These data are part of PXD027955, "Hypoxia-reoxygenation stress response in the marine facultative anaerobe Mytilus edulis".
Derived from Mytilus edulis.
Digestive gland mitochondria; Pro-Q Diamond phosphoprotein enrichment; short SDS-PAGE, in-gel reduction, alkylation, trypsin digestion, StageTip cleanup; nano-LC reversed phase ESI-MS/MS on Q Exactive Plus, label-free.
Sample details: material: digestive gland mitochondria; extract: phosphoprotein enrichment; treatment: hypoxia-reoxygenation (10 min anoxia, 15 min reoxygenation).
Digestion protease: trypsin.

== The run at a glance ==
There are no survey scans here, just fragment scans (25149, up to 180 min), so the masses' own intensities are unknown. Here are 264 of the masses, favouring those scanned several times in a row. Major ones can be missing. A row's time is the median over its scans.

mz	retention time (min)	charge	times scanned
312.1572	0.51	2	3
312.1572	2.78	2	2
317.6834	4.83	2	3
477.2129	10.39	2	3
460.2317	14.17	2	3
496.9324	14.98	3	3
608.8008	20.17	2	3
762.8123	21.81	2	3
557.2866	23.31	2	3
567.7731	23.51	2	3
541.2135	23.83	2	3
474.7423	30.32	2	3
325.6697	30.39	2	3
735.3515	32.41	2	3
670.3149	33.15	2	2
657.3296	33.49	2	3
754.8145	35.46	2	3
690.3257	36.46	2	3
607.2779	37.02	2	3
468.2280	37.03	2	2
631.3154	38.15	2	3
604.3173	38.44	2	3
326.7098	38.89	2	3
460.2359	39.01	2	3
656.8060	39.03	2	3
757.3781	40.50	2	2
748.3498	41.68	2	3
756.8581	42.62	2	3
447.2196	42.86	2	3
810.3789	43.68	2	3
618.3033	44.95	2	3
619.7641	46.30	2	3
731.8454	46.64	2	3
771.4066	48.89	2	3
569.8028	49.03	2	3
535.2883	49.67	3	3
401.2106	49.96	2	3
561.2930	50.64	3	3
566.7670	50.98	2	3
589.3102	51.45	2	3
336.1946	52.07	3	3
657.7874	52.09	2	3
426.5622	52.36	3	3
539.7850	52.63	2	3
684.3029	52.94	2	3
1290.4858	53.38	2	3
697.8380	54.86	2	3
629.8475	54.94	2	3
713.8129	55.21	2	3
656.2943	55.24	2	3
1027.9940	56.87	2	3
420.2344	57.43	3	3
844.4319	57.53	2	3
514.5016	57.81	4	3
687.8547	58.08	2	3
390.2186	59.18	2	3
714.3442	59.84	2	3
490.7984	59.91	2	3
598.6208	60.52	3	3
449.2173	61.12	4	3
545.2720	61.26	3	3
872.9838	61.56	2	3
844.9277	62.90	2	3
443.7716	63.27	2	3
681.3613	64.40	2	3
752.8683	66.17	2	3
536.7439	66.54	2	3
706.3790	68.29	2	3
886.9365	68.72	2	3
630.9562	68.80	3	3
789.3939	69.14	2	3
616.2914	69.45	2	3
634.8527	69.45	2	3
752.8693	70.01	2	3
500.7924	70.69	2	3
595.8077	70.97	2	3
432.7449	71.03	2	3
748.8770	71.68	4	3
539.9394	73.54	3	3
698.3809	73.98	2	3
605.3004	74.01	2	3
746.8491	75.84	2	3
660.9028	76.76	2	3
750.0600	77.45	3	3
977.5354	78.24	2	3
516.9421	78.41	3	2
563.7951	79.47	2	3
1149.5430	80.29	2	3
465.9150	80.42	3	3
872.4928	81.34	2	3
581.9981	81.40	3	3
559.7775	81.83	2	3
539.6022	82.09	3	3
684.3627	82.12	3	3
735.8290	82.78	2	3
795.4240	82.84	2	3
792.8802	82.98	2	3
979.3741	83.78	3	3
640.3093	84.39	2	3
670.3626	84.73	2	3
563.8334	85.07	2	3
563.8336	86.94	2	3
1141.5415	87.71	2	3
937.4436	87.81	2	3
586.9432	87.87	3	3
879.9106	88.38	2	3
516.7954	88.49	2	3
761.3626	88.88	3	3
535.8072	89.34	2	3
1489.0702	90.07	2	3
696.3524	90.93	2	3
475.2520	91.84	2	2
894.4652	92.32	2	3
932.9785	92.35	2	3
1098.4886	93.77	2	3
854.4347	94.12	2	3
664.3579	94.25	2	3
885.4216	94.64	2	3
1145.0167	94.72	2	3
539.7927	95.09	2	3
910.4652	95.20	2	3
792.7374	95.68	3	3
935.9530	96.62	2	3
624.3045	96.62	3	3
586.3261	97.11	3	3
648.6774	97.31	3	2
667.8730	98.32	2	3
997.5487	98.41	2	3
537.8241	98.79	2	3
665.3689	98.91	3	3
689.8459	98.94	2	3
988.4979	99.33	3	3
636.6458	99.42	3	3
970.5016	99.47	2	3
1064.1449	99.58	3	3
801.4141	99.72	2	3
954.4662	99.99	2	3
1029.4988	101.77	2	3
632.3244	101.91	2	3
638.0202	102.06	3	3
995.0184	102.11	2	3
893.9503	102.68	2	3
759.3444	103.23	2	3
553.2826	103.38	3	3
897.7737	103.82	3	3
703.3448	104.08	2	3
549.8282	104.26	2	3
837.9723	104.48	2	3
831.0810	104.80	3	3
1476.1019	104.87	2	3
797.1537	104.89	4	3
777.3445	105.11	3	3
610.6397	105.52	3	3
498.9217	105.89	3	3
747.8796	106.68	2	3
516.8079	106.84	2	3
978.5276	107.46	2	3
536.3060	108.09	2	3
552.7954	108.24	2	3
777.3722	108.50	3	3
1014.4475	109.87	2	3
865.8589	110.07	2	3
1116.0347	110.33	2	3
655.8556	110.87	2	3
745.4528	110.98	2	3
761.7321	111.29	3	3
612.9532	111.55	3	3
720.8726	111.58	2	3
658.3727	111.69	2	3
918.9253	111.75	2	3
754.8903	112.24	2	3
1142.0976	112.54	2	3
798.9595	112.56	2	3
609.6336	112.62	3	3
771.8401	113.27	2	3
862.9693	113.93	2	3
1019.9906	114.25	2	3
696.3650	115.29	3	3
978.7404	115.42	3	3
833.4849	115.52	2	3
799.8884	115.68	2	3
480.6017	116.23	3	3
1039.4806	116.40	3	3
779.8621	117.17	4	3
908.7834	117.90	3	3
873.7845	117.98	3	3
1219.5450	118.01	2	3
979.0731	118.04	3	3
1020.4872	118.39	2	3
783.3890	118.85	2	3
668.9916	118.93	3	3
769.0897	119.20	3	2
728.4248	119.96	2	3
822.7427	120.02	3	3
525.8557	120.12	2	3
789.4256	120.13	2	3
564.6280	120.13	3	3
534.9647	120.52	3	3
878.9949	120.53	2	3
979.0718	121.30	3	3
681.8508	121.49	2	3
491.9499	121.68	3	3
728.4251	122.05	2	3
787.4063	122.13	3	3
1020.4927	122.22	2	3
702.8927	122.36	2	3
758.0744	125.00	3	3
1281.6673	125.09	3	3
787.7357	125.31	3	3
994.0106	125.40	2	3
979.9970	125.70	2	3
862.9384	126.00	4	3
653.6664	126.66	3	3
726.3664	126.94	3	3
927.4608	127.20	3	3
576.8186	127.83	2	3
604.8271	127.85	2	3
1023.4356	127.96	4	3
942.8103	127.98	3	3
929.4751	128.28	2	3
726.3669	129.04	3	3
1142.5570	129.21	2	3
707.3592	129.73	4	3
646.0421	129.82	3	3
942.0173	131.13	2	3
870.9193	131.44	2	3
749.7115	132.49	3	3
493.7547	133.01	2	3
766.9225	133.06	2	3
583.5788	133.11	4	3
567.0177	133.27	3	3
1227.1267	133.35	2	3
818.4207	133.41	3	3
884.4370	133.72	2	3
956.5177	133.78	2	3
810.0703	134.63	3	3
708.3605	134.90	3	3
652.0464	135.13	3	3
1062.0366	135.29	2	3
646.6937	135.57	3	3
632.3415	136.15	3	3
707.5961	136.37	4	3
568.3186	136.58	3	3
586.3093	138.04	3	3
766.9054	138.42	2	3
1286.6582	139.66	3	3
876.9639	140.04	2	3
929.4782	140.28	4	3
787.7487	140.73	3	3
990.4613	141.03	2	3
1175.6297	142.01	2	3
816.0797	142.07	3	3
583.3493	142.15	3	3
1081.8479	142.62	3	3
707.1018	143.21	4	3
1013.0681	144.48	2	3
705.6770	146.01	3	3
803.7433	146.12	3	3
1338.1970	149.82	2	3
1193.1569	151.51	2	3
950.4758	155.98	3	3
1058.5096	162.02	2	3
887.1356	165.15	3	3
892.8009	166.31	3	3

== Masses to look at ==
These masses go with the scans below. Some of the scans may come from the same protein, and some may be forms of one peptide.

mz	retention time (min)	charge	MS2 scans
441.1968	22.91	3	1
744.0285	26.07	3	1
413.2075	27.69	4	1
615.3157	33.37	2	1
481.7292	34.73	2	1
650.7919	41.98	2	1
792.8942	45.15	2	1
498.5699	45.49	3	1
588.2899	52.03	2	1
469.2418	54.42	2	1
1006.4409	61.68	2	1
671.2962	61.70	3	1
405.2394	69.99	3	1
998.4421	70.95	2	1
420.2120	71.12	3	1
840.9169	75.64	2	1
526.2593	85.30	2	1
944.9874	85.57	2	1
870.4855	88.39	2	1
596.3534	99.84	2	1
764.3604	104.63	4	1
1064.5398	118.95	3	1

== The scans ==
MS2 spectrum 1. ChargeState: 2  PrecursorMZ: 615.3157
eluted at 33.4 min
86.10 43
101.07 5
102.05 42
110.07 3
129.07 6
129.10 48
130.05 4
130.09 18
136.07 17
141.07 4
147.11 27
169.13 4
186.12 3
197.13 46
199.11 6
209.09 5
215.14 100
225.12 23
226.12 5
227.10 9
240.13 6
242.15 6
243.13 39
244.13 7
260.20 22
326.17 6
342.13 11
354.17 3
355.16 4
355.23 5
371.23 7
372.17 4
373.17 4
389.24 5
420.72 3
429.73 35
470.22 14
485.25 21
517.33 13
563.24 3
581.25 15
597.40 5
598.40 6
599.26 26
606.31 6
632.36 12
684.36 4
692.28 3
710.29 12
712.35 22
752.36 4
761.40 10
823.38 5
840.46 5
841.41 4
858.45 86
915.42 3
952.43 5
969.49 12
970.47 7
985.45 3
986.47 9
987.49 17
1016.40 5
First choice: ELEPEDKEIK (99%)
Peak assignments: 86.10 = imm. L/I, 102.05 = a1, 129.10 = y1-H2O, 130.09 = y1-NH3, 147.11 = y1, 199.11 = int. EP-CO, 209.09 = int. EP-H2O, 215.14 = a2, 225.12 = b2-H2O, 227.10 = int. EP, 243.13 = b2, 260.20 = y2, 342.13 = int. PED, 354.17 = b3-H2O, 355.16 = int. EDK-H2O, 371.23 = y3-H2O, 372.17 = b3, 373.17 = int. EDK, 389.24 = y3, 420.72 = y7-H2O^2+, 429.73 = y7^2+, 470.22 = int. PEDK, 485.25 = y8-H2O^2+, 517.33 = y4, 599.26 = int. PEDKE, 606.31 = prec-H2O^2+, 632.36 = y5, 712.35 = int. PEDKEI, 761.40 = y6, 823.38 = b7-H2O, 858.45 = y7, 952.43 = b8-H2O, 969.49 = y8-H2O, 970.47 = y8-NH3, 987.49 = y8

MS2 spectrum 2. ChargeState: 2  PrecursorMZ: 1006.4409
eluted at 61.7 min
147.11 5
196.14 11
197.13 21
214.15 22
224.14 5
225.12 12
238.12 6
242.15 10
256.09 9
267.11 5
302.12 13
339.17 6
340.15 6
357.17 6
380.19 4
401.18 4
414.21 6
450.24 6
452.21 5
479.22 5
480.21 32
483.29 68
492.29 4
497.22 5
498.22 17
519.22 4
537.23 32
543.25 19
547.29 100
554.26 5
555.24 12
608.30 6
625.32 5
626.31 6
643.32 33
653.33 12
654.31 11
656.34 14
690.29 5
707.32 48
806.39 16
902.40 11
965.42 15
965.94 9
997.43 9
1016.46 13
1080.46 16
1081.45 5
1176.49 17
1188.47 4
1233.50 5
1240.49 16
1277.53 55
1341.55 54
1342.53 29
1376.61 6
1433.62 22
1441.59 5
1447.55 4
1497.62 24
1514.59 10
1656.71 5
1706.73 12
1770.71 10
First choice: QLDGTGVTC(+57.02)NC(+57.02)VC(+57.02)PGM(+15.99)VK (99%)
Peak assignments: 147.11 = y1, 214.15 = a2, 224.14 = b2-H2O, 225.12 = b2-NH3, 242.15 = b2, 302.12 = int. PGM(+15.99), 339.17 = b3-H2O, 340.15 = b3-NH3, 357.17 = b3, 401.18 = int. PGM(+15.99)V, 450.24 = y4, 483.29 = y5-CH4SO, 497.22 = b5-H2O, 498.22 = b5-NH3, 547.29 = y5, 554.26 = b6-H2O, 555.24 = b6-NH3, 643.32 = y6-CH4SO, 653.33 = b7-H2O, 654.31 = b7-NH3, 690.29 = y6-NH3, 707.32 = y6, 806.39 = y7, 997.43 = prec-H2O^2+, 1016.46 = y9-CH4SO, 1080.46 = y9, 1176.49 = y10-CH4SO, 1188.47 = b11-H2O, 1240.49 = y10, 1277.53 = y11-CH4SO, 1341.55 = y11, 1376.61 = y12-CH4SO, 1433.62 = y13-CH4SO, 1447.55 = b13-H2O, 1497.62 = y13, 1706.73 = y16-CH4SO, 1770.71 = y16

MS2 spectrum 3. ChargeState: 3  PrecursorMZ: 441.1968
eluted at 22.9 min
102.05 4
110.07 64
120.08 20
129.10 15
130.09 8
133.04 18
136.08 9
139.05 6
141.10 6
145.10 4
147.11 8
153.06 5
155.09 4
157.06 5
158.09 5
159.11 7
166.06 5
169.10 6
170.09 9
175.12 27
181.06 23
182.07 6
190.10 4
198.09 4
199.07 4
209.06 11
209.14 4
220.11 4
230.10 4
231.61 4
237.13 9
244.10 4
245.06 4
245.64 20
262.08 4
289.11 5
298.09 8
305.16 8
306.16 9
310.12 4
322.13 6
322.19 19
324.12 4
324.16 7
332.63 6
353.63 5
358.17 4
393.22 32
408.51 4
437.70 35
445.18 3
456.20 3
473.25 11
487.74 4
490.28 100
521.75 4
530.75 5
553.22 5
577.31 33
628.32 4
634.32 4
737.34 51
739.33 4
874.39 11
First choice: NM(+15.99)SVHC(+57.02)SPAFR (99%)
Peak assignments: 110.07 = imm. H, 120.08 = imm. F, 133.04 = imm. C(cam), 141.10 = int. PA-CO, 158.09 = y1-NH3, 169.10 = int. PA, 175.12 = y1, 198.09 = b2-CH4SO, 209.14 = int. VH-CO, 237.13 = int. VH, 245.06 = b2-NH3, 245.64 = y4^2+, 262.08 = b2, 298.09 = int. HC(+57.02), 305.16 = y2-NH3, 306.16 = int. SVH-H2O, 322.19 = y2, 324.16 = int. SVH, 393.22 = y3, 437.70 = y7^2+, 473.25 = y4-NH3, 490.28 = y4, 521.75 = y9-H2O^2+, 530.75 = y9^2+, 577.31 = y5, 737.34 = y6, 874.39 = y7

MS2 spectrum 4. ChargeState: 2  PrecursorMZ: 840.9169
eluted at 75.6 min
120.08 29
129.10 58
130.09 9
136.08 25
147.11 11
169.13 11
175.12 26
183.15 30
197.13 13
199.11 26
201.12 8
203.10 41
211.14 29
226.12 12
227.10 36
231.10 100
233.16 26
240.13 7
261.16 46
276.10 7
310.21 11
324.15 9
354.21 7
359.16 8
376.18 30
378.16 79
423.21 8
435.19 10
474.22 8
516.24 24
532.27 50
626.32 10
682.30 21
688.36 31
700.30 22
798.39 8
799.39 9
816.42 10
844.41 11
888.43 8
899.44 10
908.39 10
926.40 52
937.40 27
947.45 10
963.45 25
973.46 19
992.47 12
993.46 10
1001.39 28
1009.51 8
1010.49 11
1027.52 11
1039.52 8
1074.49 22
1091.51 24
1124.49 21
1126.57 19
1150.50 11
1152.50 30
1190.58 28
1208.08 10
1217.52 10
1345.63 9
First choice: TEFLVQM(+15.99)QGVGVDNK (99%)
Peak assignments: 120.08 = imm. F, 129.10 = y1-H2O, 130.09 = y1-NH3, 147.11 = y1, 203.10 = a2, 231.10 = b2, 261.16 = y2, 276.10 = int. QM(+15.99), 359.16 = y3-NH3, 376.18 = y3, 378.16 = b3, 532.27 = y5, 688.36 = y7, 799.39 = y8-NH3, 816.42 = y8, 963.45 = y9, 1027.52 = y10-CH4SO, 1074.49 = y10-NH3, 1091.51 = y10, 1190.58 = y11

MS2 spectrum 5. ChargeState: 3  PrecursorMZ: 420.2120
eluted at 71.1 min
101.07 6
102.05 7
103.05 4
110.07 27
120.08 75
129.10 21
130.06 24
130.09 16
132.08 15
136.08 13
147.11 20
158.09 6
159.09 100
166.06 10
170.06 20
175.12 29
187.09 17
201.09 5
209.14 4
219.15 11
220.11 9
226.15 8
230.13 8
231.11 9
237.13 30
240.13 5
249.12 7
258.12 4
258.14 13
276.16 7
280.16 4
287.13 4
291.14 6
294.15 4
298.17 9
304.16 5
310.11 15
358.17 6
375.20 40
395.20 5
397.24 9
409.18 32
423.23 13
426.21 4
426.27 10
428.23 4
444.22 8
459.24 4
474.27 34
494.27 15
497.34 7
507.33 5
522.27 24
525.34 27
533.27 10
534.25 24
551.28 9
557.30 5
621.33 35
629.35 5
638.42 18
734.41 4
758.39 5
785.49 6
First choice: VHGDIWQFEK (99%)
Peak assignments: 101.07 = imm. Q, 102.05 = imm. E, 110.07 = imm. H, 120.08 = imm. F, 129.10 = y1-H2O, 130.09 = y1-NH3, 147.11 = y1, 159.09 = imm. W, 209.14 = a2, 237.13 = b2, 258.14 = y2-H2O, 276.16 = y2, 294.15 = b3, 310.11 = int. HGD, 409.18 = b4, 423.23 = y3, 428.23 = int. IWQ, 494.27 = a5, 522.27 = b5, 533.27 = y4-H2O, 534.25 = y4-NH3, 551.28 = y4

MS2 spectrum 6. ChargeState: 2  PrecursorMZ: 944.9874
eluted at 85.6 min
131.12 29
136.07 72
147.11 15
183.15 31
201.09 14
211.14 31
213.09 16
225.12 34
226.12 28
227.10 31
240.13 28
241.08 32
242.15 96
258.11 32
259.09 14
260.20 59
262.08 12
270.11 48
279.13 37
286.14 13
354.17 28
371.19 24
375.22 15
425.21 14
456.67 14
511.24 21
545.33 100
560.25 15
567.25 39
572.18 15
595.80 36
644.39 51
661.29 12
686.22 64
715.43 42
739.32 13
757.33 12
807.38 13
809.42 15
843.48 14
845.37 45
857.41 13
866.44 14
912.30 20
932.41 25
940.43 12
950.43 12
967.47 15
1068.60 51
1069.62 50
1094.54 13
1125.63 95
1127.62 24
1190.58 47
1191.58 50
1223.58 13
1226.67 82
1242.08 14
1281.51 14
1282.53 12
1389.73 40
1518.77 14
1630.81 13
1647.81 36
First choice: LQEEYTGPQQAVGLDIK (99%)
Peak assignments: 136.07 = imm. Y, 147.11 = y1, 225.12 = b2-NH3, 226.12 = int. PQ, 241.08 = int. EE-H2O, 242.15 = b2, 258.11 = int. QE, 259.09 = int. EE, 260.20 = y2, 286.14 = int. GLD, 354.17 = int. PQQ, 371.19 = b3, 375.22 = y3, 425.21 = int. PQQA, 545.33 = y5, 644.39 = y6, 715.43 = y7, 1068.60 = y10, 1125.63 = y11, 1226.67 = y12, 1389.73 = y13, 1518.77 = y14, 1647.81 = y15

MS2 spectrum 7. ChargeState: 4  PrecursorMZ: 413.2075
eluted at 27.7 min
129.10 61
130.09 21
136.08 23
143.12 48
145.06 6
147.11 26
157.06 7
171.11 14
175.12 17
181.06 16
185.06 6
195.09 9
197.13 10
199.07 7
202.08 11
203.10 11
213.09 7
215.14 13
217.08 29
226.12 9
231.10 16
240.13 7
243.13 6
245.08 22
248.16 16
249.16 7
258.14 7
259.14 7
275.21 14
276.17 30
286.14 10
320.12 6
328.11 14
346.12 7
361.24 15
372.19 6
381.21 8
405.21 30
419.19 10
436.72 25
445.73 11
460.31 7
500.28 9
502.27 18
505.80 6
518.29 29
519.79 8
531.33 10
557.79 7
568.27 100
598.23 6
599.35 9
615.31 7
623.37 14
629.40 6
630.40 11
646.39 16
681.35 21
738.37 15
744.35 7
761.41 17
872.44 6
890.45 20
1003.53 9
First choice: AVDETEIEDKGGEKK selected as M+2 (99%)
Peak assignments: 129.10 = y1-H2O, 130.09 = y1-NH3, 143.12 = a2, 147.11 = y1, 171.11 = b2, 258.14 = a3, 275.21 = y2, 286.14 = b3, 328.11 = int. DET-H2O, 346.12 = int. DET, 372.19 = int. KGGE, 381.21 = y7^2+, 436.72 = y8-H2O^2+, 445.73 = y8^2+, 500.28 = y5-H2O, 502.27 = y9^2+, 518.29 = y5, 557.79 = y10-H2O^2+, 646.39 = y6, 761.41 = y7, 872.44 = y8-H2O, 890.45 = y8, 1003.53 = y9

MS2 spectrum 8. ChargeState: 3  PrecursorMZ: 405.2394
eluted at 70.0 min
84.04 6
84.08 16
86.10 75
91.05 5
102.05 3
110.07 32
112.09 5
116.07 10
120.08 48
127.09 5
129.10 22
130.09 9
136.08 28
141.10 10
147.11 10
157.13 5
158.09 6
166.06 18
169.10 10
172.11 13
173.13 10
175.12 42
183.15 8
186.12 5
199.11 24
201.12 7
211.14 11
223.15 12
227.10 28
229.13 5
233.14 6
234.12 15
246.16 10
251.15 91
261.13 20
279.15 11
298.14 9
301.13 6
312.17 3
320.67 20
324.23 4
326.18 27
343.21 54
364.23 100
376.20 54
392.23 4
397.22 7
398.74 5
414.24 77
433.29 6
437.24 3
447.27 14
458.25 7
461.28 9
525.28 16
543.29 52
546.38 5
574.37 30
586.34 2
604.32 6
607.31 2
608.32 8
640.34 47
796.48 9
First choice: IHIPLPEAPAR (99%)
Peak assignments: 84.04 = imm. E-H2O, 86.10 = imm. L/I, 102.05 = imm. E, 110.07 = imm. H, 112.09 = imm. R-NH3, 141.10 = int. AP-CO, 158.09 = y1-NH3, 169.10 = int. AP, 172.11 = y3^2+, 175.12 = y1, 183.15 = int. IP-CO, 199.11 = int. PE-CO, 211.14 = int. IP, 223.15 = a2, 227.10 = int. PE, 229.13 = y2-NH3, 233.14 = b2-H2O, 246.16 = y2, 251.15 = b2, 298.14 = int. PEA, 320.67 = y6^2+, 324.23 = int. IPL, 326.18 = y3-NH3, 343.21 = y3, 364.23 = b3, 397.22 = y4-NH3, 414.24 = y4, 433.29 = a4, 437.24 = int. PLPE, 461.28 = b4, 525.28 = y5-H2O, 543.29 = y5, 546.38 = a5, 574.37 = b5, 640.34 = y6

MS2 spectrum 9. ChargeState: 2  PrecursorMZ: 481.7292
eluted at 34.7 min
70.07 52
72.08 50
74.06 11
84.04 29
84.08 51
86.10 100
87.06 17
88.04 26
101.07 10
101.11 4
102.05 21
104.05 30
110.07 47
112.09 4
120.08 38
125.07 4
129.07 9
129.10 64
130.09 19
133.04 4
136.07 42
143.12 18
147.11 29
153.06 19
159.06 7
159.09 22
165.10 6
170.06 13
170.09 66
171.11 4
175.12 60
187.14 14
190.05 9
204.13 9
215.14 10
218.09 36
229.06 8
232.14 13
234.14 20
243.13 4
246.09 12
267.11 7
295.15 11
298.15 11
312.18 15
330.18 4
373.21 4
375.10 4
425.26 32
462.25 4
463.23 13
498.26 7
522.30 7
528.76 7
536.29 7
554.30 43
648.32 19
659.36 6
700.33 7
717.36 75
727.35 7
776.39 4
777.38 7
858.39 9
First choice: NMYELHR (99%)
Peak assignments: 84.04 = imm. E-H2O, 86.10 = imm. L/I, 87.06 = a1, 102.05 = imm. E, 104.05 = imm. M, 110.07 = imm. H, 112.09 = imm. R-NH3, 136.07 = imm. Y, 175.12 = y1, 215.14 = int. EL-CO, 218.09 = a2, 229.06 = b2-NH3, 243.13 = int. EL, 246.09 = b2, 295.15 = y2-NH3, 312.18 = y2, 425.26 = y3, 536.29 = y4-H2O, 554.30 = y4, 700.33 = y5-NH3, 717.36 = y5

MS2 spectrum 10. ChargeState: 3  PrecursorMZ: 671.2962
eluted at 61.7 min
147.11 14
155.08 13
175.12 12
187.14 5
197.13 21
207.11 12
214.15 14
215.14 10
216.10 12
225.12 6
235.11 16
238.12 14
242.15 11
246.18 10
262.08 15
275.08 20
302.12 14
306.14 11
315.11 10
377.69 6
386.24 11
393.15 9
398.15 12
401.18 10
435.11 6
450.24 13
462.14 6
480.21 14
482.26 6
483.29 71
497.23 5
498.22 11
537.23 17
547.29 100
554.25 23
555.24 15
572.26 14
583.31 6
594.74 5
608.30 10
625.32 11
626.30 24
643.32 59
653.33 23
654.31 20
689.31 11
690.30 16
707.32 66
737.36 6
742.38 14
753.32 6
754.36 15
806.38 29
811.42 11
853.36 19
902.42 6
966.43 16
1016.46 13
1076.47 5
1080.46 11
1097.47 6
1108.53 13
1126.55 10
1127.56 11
Same neutral mass as scan 2, in a different charge state and at about the same time. The peaks in common include that scan's b2, y1, y4, y5, y6, y7 and y9.
First choice: QLDGTGVTC(+57.02)NC(+57.02)VC(+57.02)PGM(+15.99)VK (99%)
Peak assignments: 147.11 = y1, 155.08 = int. PG, 214.15 = a2, 216.10 = int. GTG, 225.12 = b2-NH3, 242.15 = b2, 246.18 = y2, 262.08 = int. TC(+57.02), 275.08 = int. C(+57.02)N, 302.12 = int. PGM(+15.99), 315.11 = int. C(+57.02)PG, 386.24 = y4-CH4SO, 401.18 = int. PGM(+15.99)V, 435.11 = int. C(+57.02)NC(+57.02), 450.24 = y4, 462.14 = int. C(+57.02)PGM(+15.99), 483.29 = y5-CH4SO, 498.22 = b5-NH3, 547.29 = y5, 554.25 = b6-H2O, 555.24 = b6-NH3, 572.26 = b6, 643.32 = y6-CH4SO, 653.33 = b7-H2O, 654.31 = b7-NH3, 690.30 = y6-NH3, 707.32 = y6, 806.38 = y7, 902.42 = y8-CH4SO, 966.43 = y8, 1016.46 = y9-CH4SO, 1080.46 = y9

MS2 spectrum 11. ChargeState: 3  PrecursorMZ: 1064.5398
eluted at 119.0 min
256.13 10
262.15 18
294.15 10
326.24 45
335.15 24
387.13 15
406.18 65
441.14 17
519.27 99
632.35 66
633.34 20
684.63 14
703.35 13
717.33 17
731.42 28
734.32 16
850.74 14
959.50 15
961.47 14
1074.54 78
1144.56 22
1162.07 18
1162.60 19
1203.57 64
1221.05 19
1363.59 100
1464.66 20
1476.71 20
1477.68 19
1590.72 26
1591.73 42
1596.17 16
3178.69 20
First choice: VIIVTGANTGIGYAAAQNLC(+57.02)EGGNDVILAC(+57.02)R selected as M+1 (85%)
Peak assignments: 326.24 = b3, 335.15 = y2, 406.18 = y3, 519.27 = y4, 632.35 = y5, 731.42 = y6, 1074.54 = y10, 1203.57 = y11, 1363.59 = y12, 1476.71 = y13, 1590.72 = y14, 1591.73 = y14 isotope

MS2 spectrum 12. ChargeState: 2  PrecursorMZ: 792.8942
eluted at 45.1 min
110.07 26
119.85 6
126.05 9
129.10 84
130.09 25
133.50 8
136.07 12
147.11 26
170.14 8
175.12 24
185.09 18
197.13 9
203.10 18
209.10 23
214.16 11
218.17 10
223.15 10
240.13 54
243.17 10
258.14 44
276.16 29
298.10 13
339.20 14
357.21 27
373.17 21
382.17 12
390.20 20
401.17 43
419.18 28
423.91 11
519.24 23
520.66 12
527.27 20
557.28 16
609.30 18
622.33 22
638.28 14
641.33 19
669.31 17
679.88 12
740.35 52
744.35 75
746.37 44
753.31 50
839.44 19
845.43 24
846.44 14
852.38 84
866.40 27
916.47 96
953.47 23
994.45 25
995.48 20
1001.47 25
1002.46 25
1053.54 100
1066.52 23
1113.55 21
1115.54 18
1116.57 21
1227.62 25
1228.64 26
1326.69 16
First choice: TTESLHAVNIENEK (99%)
Peak assignments: 110.07 = imm. H, 129.10 = y1-H2O, 130.09 = y1-NH3, 147.11 = y1, 185.09 = b2-H2O, 203.10 = b2, 209.10 = int. HA, 258.14 = y2-H2O, 373.17 = y3-NH3, 390.20 = y3, 401.17 = b4-H2O, 419.18 = b4, 519.24 = y4, 527.27 = y9^2+, 641.33 = a6, 669.31 = b6, 740.35 = b7, 746.37 = y6, 845.43 = y7, 916.47 = y8, 953.47 = b9, 1053.54 = y9

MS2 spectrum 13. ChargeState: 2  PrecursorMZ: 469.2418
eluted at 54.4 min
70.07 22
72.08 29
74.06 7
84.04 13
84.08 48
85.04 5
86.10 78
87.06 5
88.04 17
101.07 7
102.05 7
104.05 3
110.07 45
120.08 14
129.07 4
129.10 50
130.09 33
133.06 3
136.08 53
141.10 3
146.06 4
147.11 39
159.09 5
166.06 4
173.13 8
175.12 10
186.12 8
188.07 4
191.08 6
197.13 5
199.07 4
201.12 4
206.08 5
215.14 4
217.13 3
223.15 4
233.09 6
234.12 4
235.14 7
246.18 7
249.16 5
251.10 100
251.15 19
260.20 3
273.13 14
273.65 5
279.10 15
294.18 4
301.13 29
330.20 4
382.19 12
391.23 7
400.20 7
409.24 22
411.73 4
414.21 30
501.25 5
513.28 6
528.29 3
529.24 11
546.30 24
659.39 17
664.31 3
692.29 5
First choice: DYLHYVK (99%)
Peak assignments: 72.08 = imm. V, 84.08 = imm. K-NH3, 86.10 = imm. L/I, 88.04 = a1, 110.07 = imm. H, 129.10 = y1-H2O, 130.09 = y1-NH3, 136.08 = imm. Y, 147.11 = y1, 246.18 = y2, 251.10 = a2, 273.13 = int. HY-CO, 273.65 = y4^2+, 279.10 = b2, 301.13 = int. HY, 330.20 = y5^2+, 391.23 = y3-H2O, 400.20 = int. HYV, 409.24 = y3, 411.73 = y6^2+, 414.21 = int. YLH, 501.25 = a4, 513.28 = int. LHYV, 528.29 = y4-H2O, 529.24 = b4, 546.30 = y4, 659.39 = y5

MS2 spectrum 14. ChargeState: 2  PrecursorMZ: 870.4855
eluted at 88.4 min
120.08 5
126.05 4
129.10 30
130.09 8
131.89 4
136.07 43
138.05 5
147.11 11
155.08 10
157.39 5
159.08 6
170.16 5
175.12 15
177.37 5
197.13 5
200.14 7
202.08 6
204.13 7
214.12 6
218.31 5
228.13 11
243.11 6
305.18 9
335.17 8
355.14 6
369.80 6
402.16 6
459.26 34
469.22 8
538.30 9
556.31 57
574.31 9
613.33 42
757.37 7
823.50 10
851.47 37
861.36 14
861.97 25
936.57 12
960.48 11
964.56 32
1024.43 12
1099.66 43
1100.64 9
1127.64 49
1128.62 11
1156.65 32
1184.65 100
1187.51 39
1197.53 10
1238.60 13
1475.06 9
First choice: RPWQGILLYGPPGTGK (99%)
Peak assignments: 129.10 = y1-H2O, 130.09 = y1-NH3, 136.07 = imm. Y, 147.11 = y1, 155.08 = int. GP, 159.08 = int. GT, 204.13 = y2, 305.18 = y3, 459.26 = y5, 538.30 = y6-H2O, 556.31 = y6, 613.33 = y7, 851.47 = b7, 861.97 = prec-NH3^2+, 936.57 = a8, 964.56 = b8, 1127.64 = b9, 1156.65 = a10, 1184.65 = b10

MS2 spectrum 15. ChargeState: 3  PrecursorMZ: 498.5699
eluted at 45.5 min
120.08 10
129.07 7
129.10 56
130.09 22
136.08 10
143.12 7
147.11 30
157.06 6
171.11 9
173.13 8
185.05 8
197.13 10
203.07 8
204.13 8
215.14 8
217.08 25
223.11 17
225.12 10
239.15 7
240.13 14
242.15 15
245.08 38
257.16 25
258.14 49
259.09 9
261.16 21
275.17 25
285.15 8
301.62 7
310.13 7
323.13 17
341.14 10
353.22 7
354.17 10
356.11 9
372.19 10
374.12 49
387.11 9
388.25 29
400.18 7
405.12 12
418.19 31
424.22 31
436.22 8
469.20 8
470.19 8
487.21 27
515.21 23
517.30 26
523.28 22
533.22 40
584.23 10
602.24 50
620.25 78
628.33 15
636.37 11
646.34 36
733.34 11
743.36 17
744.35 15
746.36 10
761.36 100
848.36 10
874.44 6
First choice: KSSDDSLDEELQK (99%)
Peak assignments: 129.10 = y1-H2O, 130.09 = y1-NH3, 147.11 = y1, 185.05 = int. SD-H2O, 203.07 = int. SD, 217.08 = int. DE-CO, 242.15 = int. LQ, 245.08 = int. DE, 257.16 = y2-H2O, 258.14 = y2-NH3, 259.09 = int. EE, 275.17 = y2, 285.15 = b3-H2O, 301.62 = b6-H2O^2+, 356.11 = int. DEE-H2O, 374.12 = int. DEE, 388.25 = y3, 400.18 = b4-H2O, 405.12 = int. SSDD, 418.19 = b4, 515.21 = b5-H2O, 517.30 = y4, 533.22 = b5, 602.24 = b6-H2O, 620.25 = b6, 628.33 = y5-H2O, 646.34 = y5, 733.34 = b7, 743.36 = y6-H2O, 744.35 = y6-NH3, 761.36 = y6, 848.36 = b8, 874.44 = y7

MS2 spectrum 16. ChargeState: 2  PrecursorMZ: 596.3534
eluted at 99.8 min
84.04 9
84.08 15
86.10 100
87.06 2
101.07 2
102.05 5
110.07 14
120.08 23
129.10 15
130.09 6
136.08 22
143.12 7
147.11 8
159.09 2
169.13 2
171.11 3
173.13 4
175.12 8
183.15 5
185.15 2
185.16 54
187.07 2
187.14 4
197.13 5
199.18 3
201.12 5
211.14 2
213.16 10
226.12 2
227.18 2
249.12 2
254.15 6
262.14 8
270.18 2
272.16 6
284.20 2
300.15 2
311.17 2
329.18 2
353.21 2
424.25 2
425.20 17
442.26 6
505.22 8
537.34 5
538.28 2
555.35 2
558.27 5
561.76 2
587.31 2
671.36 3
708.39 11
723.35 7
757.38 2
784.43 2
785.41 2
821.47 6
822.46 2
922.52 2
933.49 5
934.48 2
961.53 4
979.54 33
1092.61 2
First choice: VIGTLLGIYDK (99%)
Peak assignments: 84.08 = imm. K-NH3, 86.10 = imm. L/I, 129.10 = y1-H2O, 130.09 = y1-NH3, 136.08 = imm. Y, 143.12 = int. IG-CO, 147.11 = y1, 171.11 = int. IG, 185.16 = a2, 199.18 = int. LL-CO, 213.16 = b2, 227.18 = int. LL, 254.15 = int. IGT-H2O, 262.14 = y2, 270.18 = b3, 272.16 = int. IGT, 284.20 = int. LLG, 353.21 = b4-H2O, 425.20 = y3, 538.28 = y4, 708.39 = y6, 821.47 = y7, 922.52 = y8, 961.53 = y9-H2O, 979.54 = y9, 1092.61 = y10

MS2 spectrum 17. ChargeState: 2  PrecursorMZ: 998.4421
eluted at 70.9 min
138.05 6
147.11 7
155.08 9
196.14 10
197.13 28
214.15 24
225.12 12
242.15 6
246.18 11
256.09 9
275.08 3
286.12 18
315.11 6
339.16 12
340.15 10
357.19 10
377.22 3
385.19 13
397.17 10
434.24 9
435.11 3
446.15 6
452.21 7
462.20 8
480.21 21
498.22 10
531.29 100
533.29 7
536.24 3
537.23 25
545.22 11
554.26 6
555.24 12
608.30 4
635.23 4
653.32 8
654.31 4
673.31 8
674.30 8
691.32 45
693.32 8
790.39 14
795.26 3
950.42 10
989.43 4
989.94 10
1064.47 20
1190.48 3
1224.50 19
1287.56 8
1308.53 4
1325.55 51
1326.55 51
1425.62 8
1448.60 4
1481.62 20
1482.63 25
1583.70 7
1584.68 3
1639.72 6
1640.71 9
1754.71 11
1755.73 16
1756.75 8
Relative to scan 10, the neutral mass is about 16.00 Da lighter. Recurring here: that scan's b2, y1 and y2. Shifted by that mass: that scan's y4 to 434.24, y5 to 531.29, y6 to 691.32, y7 to 790.39, y8 to 950.42.
First choice: QLDGTGVTC(+57.02)NC(+57.02)VC(+57.02)PGMVK (99%)
Peak assignments: 147.11 = y1, 155.08 = int. PG, 214.15 = a2, 225.12 = b2-NH3, 242.15 = b2, 246.18 = y2, 275.08 = int. C(+57.02)N, 286.12 = int. PGM, 315.11 = int. C(+57.02)PG, 339.16 = b3-H2O, 340.15 = b3-NH3, 377.22 = y3, 385.19 = int. PGMV, 397.17 = b4-NH3, 434.24 = y4, 435.11 = int. C(+57.02)NC(+57.02), 446.15 = int. C(+57.02)PGM, 498.22 = b5-NH3, 531.29 = y5, 554.26 = b6-H2O, 555.24 = b6-NH3, 653.32 = b7-H2O, 654.31 = b7-NH3, 674.30 = y6-NH3, 691.32 = y6, 790.39 = y7, 950.42 = y8, 989.43 = prec-H2O^2+, 989.94 = prec-NH3^2+, 1064.47 = y9, 1224.50 = y10, 1287.56 = b12-H2O, 1308.53 = y11-NH3, 1325.55 = y11, 1326.55 = y11 isotope, 1481.62 = y13, 1482.63 = y13 isotope, 1754.71 = y16, 1755.73 = y16 isotope

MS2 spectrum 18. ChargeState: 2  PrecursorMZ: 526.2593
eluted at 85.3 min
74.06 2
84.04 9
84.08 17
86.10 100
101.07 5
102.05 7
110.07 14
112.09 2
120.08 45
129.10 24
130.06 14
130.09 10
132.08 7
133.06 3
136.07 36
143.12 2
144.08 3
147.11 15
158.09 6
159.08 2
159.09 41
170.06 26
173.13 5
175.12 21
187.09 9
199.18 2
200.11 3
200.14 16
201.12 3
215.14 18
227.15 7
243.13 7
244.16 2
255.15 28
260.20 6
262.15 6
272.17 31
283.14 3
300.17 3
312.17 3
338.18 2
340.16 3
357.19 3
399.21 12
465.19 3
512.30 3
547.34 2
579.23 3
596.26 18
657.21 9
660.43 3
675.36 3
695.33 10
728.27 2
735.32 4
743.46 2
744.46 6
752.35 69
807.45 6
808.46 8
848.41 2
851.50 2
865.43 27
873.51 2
First choice: WLGVNC(+57.02)FR (99%)
Peak assignments: 86.10 = imm. L/I, 112.09 = imm. R-NH3, 120.08 = imm. F, 158.09 = y1-NH3, 159.09 = imm. W, 175.12 = y1, 272.17 = a2, 300.17 = b2, 357.19 = b3, 465.19 = y3-NH3, 579.23 = y4-NH3, 596.26 = y4, 695.33 = y5, 735.32 = y6-NH3, 752.35 = y6, 848.41 = y7-NH3, 865.43 = y7

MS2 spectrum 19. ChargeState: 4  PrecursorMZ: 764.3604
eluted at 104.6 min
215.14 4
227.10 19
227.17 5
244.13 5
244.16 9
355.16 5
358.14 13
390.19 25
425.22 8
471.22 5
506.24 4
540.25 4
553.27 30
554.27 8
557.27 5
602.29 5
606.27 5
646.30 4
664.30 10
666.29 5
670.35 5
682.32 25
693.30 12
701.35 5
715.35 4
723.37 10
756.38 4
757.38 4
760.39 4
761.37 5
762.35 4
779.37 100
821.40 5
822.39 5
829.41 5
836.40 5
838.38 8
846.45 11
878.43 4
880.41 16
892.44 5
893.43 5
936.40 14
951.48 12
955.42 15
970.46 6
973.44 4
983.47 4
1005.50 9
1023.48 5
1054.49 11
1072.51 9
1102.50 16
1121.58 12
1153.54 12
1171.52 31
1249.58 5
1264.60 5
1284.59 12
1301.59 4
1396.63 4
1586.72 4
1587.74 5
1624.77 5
First choice: KAPEMLSTEDFFLDKEGAYTPEQSYR selected as M+2 (99%)
Peak assignments: 227.10 = int. PE, 244.13 = int. DK, 355.16 = int. PEQ, 358.14 = int. PEM, 390.19 = y6^2+, 425.22 = y3, 471.22 = int. PEML, 540.25 = b5-NH3, 553.27 = y4, 557.27 = b5, 664.30 = y5-H2O, 670.35 = b6, 682.32 = y5, 757.38 = b7, 761.37 = y6-H2O, 762.35 = y6-NH3, 779.37 = y6, 880.41 = y7, 893.43 = y15-H2O^2+, 970.46 = b9-NH3, 1102.50 = b10, 1153.54 = y10-H2O, 1171.52 = y10, 1249.58 = b11, 1396.63 = b12, 1624.77 = b14

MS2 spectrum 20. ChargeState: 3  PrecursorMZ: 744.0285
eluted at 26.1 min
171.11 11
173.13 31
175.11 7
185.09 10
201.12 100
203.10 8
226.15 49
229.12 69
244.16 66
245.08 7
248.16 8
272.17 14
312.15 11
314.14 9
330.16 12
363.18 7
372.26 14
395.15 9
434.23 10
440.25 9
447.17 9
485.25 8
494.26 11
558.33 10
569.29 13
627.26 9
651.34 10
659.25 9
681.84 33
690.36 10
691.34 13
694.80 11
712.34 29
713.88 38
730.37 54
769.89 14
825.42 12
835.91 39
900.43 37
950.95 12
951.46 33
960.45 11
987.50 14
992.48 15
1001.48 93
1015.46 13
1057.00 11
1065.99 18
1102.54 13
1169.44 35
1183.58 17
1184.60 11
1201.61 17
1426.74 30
First choice: VETTEDEPKVDEKGDADKPK (99%)
Peak assignments: 175.11 = int. TT-CO, 185.09 = int. TT-H2O, 201.12 = a2, 203.10 = int. TT, 226.15 = y2-H2O, 229.12 = b2, 244.16 = y2, 245.08 = int. ED, 312.15 = b3-H2O, 330.16 = b3, 372.26 = y3, 440.25 = int. PKVD, 485.25 = y9-H2O^2+, 494.26 = y9^2+, 558.33 = y5, 569.29 = int. PKVDE, 713.88 = y13^2+, 730.37 = y7, 769.89 = y14-NH3^2+, 835.91 = y15^2+, 900.43 = y16^2+, 950.95 = y17^2+, 987.50 = y9, 992.48 = y18-H2O^2+, 1001.48 = y18^2+, 1057.00 = y19-H2O^2+, 1065.99 = y19^2+, 1102.54 = y10, 1183.58 = y11-H2O, 1184.60 = y11-NH3, 1201.61 = y11, 1426.74 = y13

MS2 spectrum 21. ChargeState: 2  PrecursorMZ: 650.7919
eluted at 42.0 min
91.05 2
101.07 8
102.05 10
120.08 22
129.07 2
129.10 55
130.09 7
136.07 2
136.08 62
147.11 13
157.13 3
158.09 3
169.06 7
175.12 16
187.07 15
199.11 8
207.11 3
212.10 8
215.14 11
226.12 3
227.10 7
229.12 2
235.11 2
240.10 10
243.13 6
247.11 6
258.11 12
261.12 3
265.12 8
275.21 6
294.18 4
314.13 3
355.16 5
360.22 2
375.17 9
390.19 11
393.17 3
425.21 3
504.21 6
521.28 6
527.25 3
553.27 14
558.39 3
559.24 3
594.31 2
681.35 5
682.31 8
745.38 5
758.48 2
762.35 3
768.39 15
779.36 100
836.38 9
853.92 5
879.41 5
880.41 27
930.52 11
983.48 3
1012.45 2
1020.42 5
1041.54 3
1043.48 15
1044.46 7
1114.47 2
First choice: EGAYTPEQSYR (99%)
Peak assignments: 101.07 = imm. Q, 102.05 = a1, 129.07 = int. GA, 136.08 = imm. Y, 158.09 = y1-NH3, 169.06 = b2-H2O, 175.12 = y1, 187.07 = b2, 199.11 = int. TP, 207.11 = int. AY-CO, 227.10 = int. PE, 235.11 = int. AY, 240.10 = b3-H2O, 247.11 = int. YT-H2O, 258.11 = b3, 265.12 = int. YT, 355.16 = int. PEQ, 390.19 = y6^2+, 393.17 = int. GAYT, 425.21 = y3, 504.21 = b5-H2O, 553.27 = y4, 682.31 = y5, 779.36 = y6, 880.41 = y7, 1043.48 = y8

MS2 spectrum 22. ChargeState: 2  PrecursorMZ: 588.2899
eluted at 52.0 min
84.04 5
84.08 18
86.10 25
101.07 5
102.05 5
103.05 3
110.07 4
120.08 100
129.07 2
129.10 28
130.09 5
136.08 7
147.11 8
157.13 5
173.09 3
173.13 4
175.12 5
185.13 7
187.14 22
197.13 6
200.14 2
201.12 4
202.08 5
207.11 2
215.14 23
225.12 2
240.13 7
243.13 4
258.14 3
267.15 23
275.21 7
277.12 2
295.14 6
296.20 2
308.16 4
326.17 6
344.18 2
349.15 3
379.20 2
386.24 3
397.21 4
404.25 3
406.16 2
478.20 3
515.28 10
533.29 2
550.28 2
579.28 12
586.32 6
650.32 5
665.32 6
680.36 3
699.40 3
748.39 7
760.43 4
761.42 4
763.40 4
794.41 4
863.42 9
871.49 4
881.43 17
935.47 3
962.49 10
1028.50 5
First choice: FFSNFEEKK (99%)
Peak assignments: 84.04 = imm. E-H2O, 84.08 = imm. K-NH3, 102.05 = imm. E, 120.08 = imm. F, 129.10 = y1-H2O, 130.09 = y1-NH3, 147.11 = y1, 202.08 = int. SN, 258.14 = y4-H2O^2+, 267.15 = y4^2+, 275.21 = y2, 277.12 = int. FE, 295.14 = b2, 349.15 = int. FSN, 386.24 = y3-H2O, 404.25 = y3, 406.16 = int. FEE, 515.28 = y4-H2O, 533.29 = y4, 579.28 = prec-H2O^2+, 680.36 = y5, 794.41 = y6, 863.42 = y7-H2O, 881.43 = y7, 1028.50 = y8

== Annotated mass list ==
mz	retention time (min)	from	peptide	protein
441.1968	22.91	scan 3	NM(+15.99)SVHC(+57.02)SPAFR	Small ribosomal subunit protein uS17 (A0A8S3QVD1)
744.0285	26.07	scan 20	VETTEDEPKVDEKGDADKPK	Uncharacterized protein (A0A8S3QXK3)
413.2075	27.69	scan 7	AVDETEIEDKGGEKK selected as M+2	Uncharacterized protein (A0A8S3QXK3)
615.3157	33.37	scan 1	ELEPEDKEIK	Uncharacterized protein (A0A8S3QXK3)
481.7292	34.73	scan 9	NMYELHR	Eukaryotic translation initiation factor 3 subunit F (A0A8S3QMD8)
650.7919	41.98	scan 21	EGAYTPEQSYR	Uncharacterized protein (A0A8S3QXK3)
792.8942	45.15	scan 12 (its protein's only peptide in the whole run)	TTESLHAVNIENEK	Wiskott-Aldrich syndrome protein family member (A0A8S3V8B5) (rests on one peptide)
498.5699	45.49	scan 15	KSSDDSLDEELQK	Uncharacterized protein (A0A8S3QXK3)
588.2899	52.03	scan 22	FFSNFEEKK	Uncharacterized protein (A0A8S3QXK3)
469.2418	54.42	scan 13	DYLHYVK	Small ribosomal subunit protein uS17 (A0A8S3QVD1)
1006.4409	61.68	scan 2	QLDGTGVTC(+57.02)NC(+57.02)VC(+57.02)PGM(+15.99)VK	Uncharacterized protein (A0A8S3QXK3)
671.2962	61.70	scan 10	QLDGTGVTC(+57.02)NC(+57.02)VC(+57.02)PGM(+15.99)VK	Uncharacterized protein (A0A8S3QXK3)
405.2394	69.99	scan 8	IHIPLPEAPAR	Protein BUD31 homolog (A0A8S3UZL6)
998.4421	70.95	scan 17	QLDGTGVTC(+57.02)NC(+57.02)VC(+57.02)PGMVK	Uncharacterized protein (A0A8S3QXK3)
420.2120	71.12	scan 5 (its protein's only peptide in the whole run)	VHGDIWQFEK	Large ribosomal subunit protein mL49 (A0A8S3UYR2) (rests on one peptide)
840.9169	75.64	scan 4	TEFLVQM(+15.99)QGVGVDNK	Protein BUD31 homolog (A0A8S3UZL6)
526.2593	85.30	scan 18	WLGVNC(+57.02)FR	Beta-glucuronidase (A0A8S3RL32)
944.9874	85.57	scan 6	LQEEYTGPQQAVGLDIK	CCT6 (A0A8S3R7S1)
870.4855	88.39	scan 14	RPWQGILLYGPPGTGK	Protein BUD31 homolog (A0A8S3UZL6)
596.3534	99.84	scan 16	VIGTLLGIYDK	Eukaryotic translation initiation factor 3 subunit F (A0A8S3QMD8)
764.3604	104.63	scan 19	KAPEMLSTEDFFLDKEGAYTPEQSYR selected as M+2	Uncharacterized protein (A0A8S3QXK3)
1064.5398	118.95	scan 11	VIIVTGANTGIGYAAAQNLC(+57.02)EGGNDVILAC(+57.02)R selected as M+1	Uncharacterized protein (A0A8S3QXK3)

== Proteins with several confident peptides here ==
- Scans 1, 2, 7, 10, 11, 15, 17, 19, 20, 21 and 22: 9 peptides of Uncharacterized protein (MEDL_12583, A0A8S3QXK3). These scans cover residues 19-49, 168-193, 209-226, 285-305, 346-360 and 400-429 of its 446 residues.
- Scans 3 and 13: 2 peptides of Small ribosomal subunit protein uS17 (MEDL_13170, A0A8S3QVD1). These scans cover residues 86-92 and 103-113 of its 202 residues.
- Scans 4, 8 and 14: 3 peptides of Protein BUD31 homolog (MEDL_59786, A0A8S3UZL6). These scans cover residues 162-177, 253-267 and 293-303 of its 441 residues.
- Scans 9 and 16: 2 peptides of Eukaryotic translation initiation factor 3 subunit F (MEDL_10729, A0A8S3QMD8). These scans cover residues 31-41 and 70-76 of its 272 residues.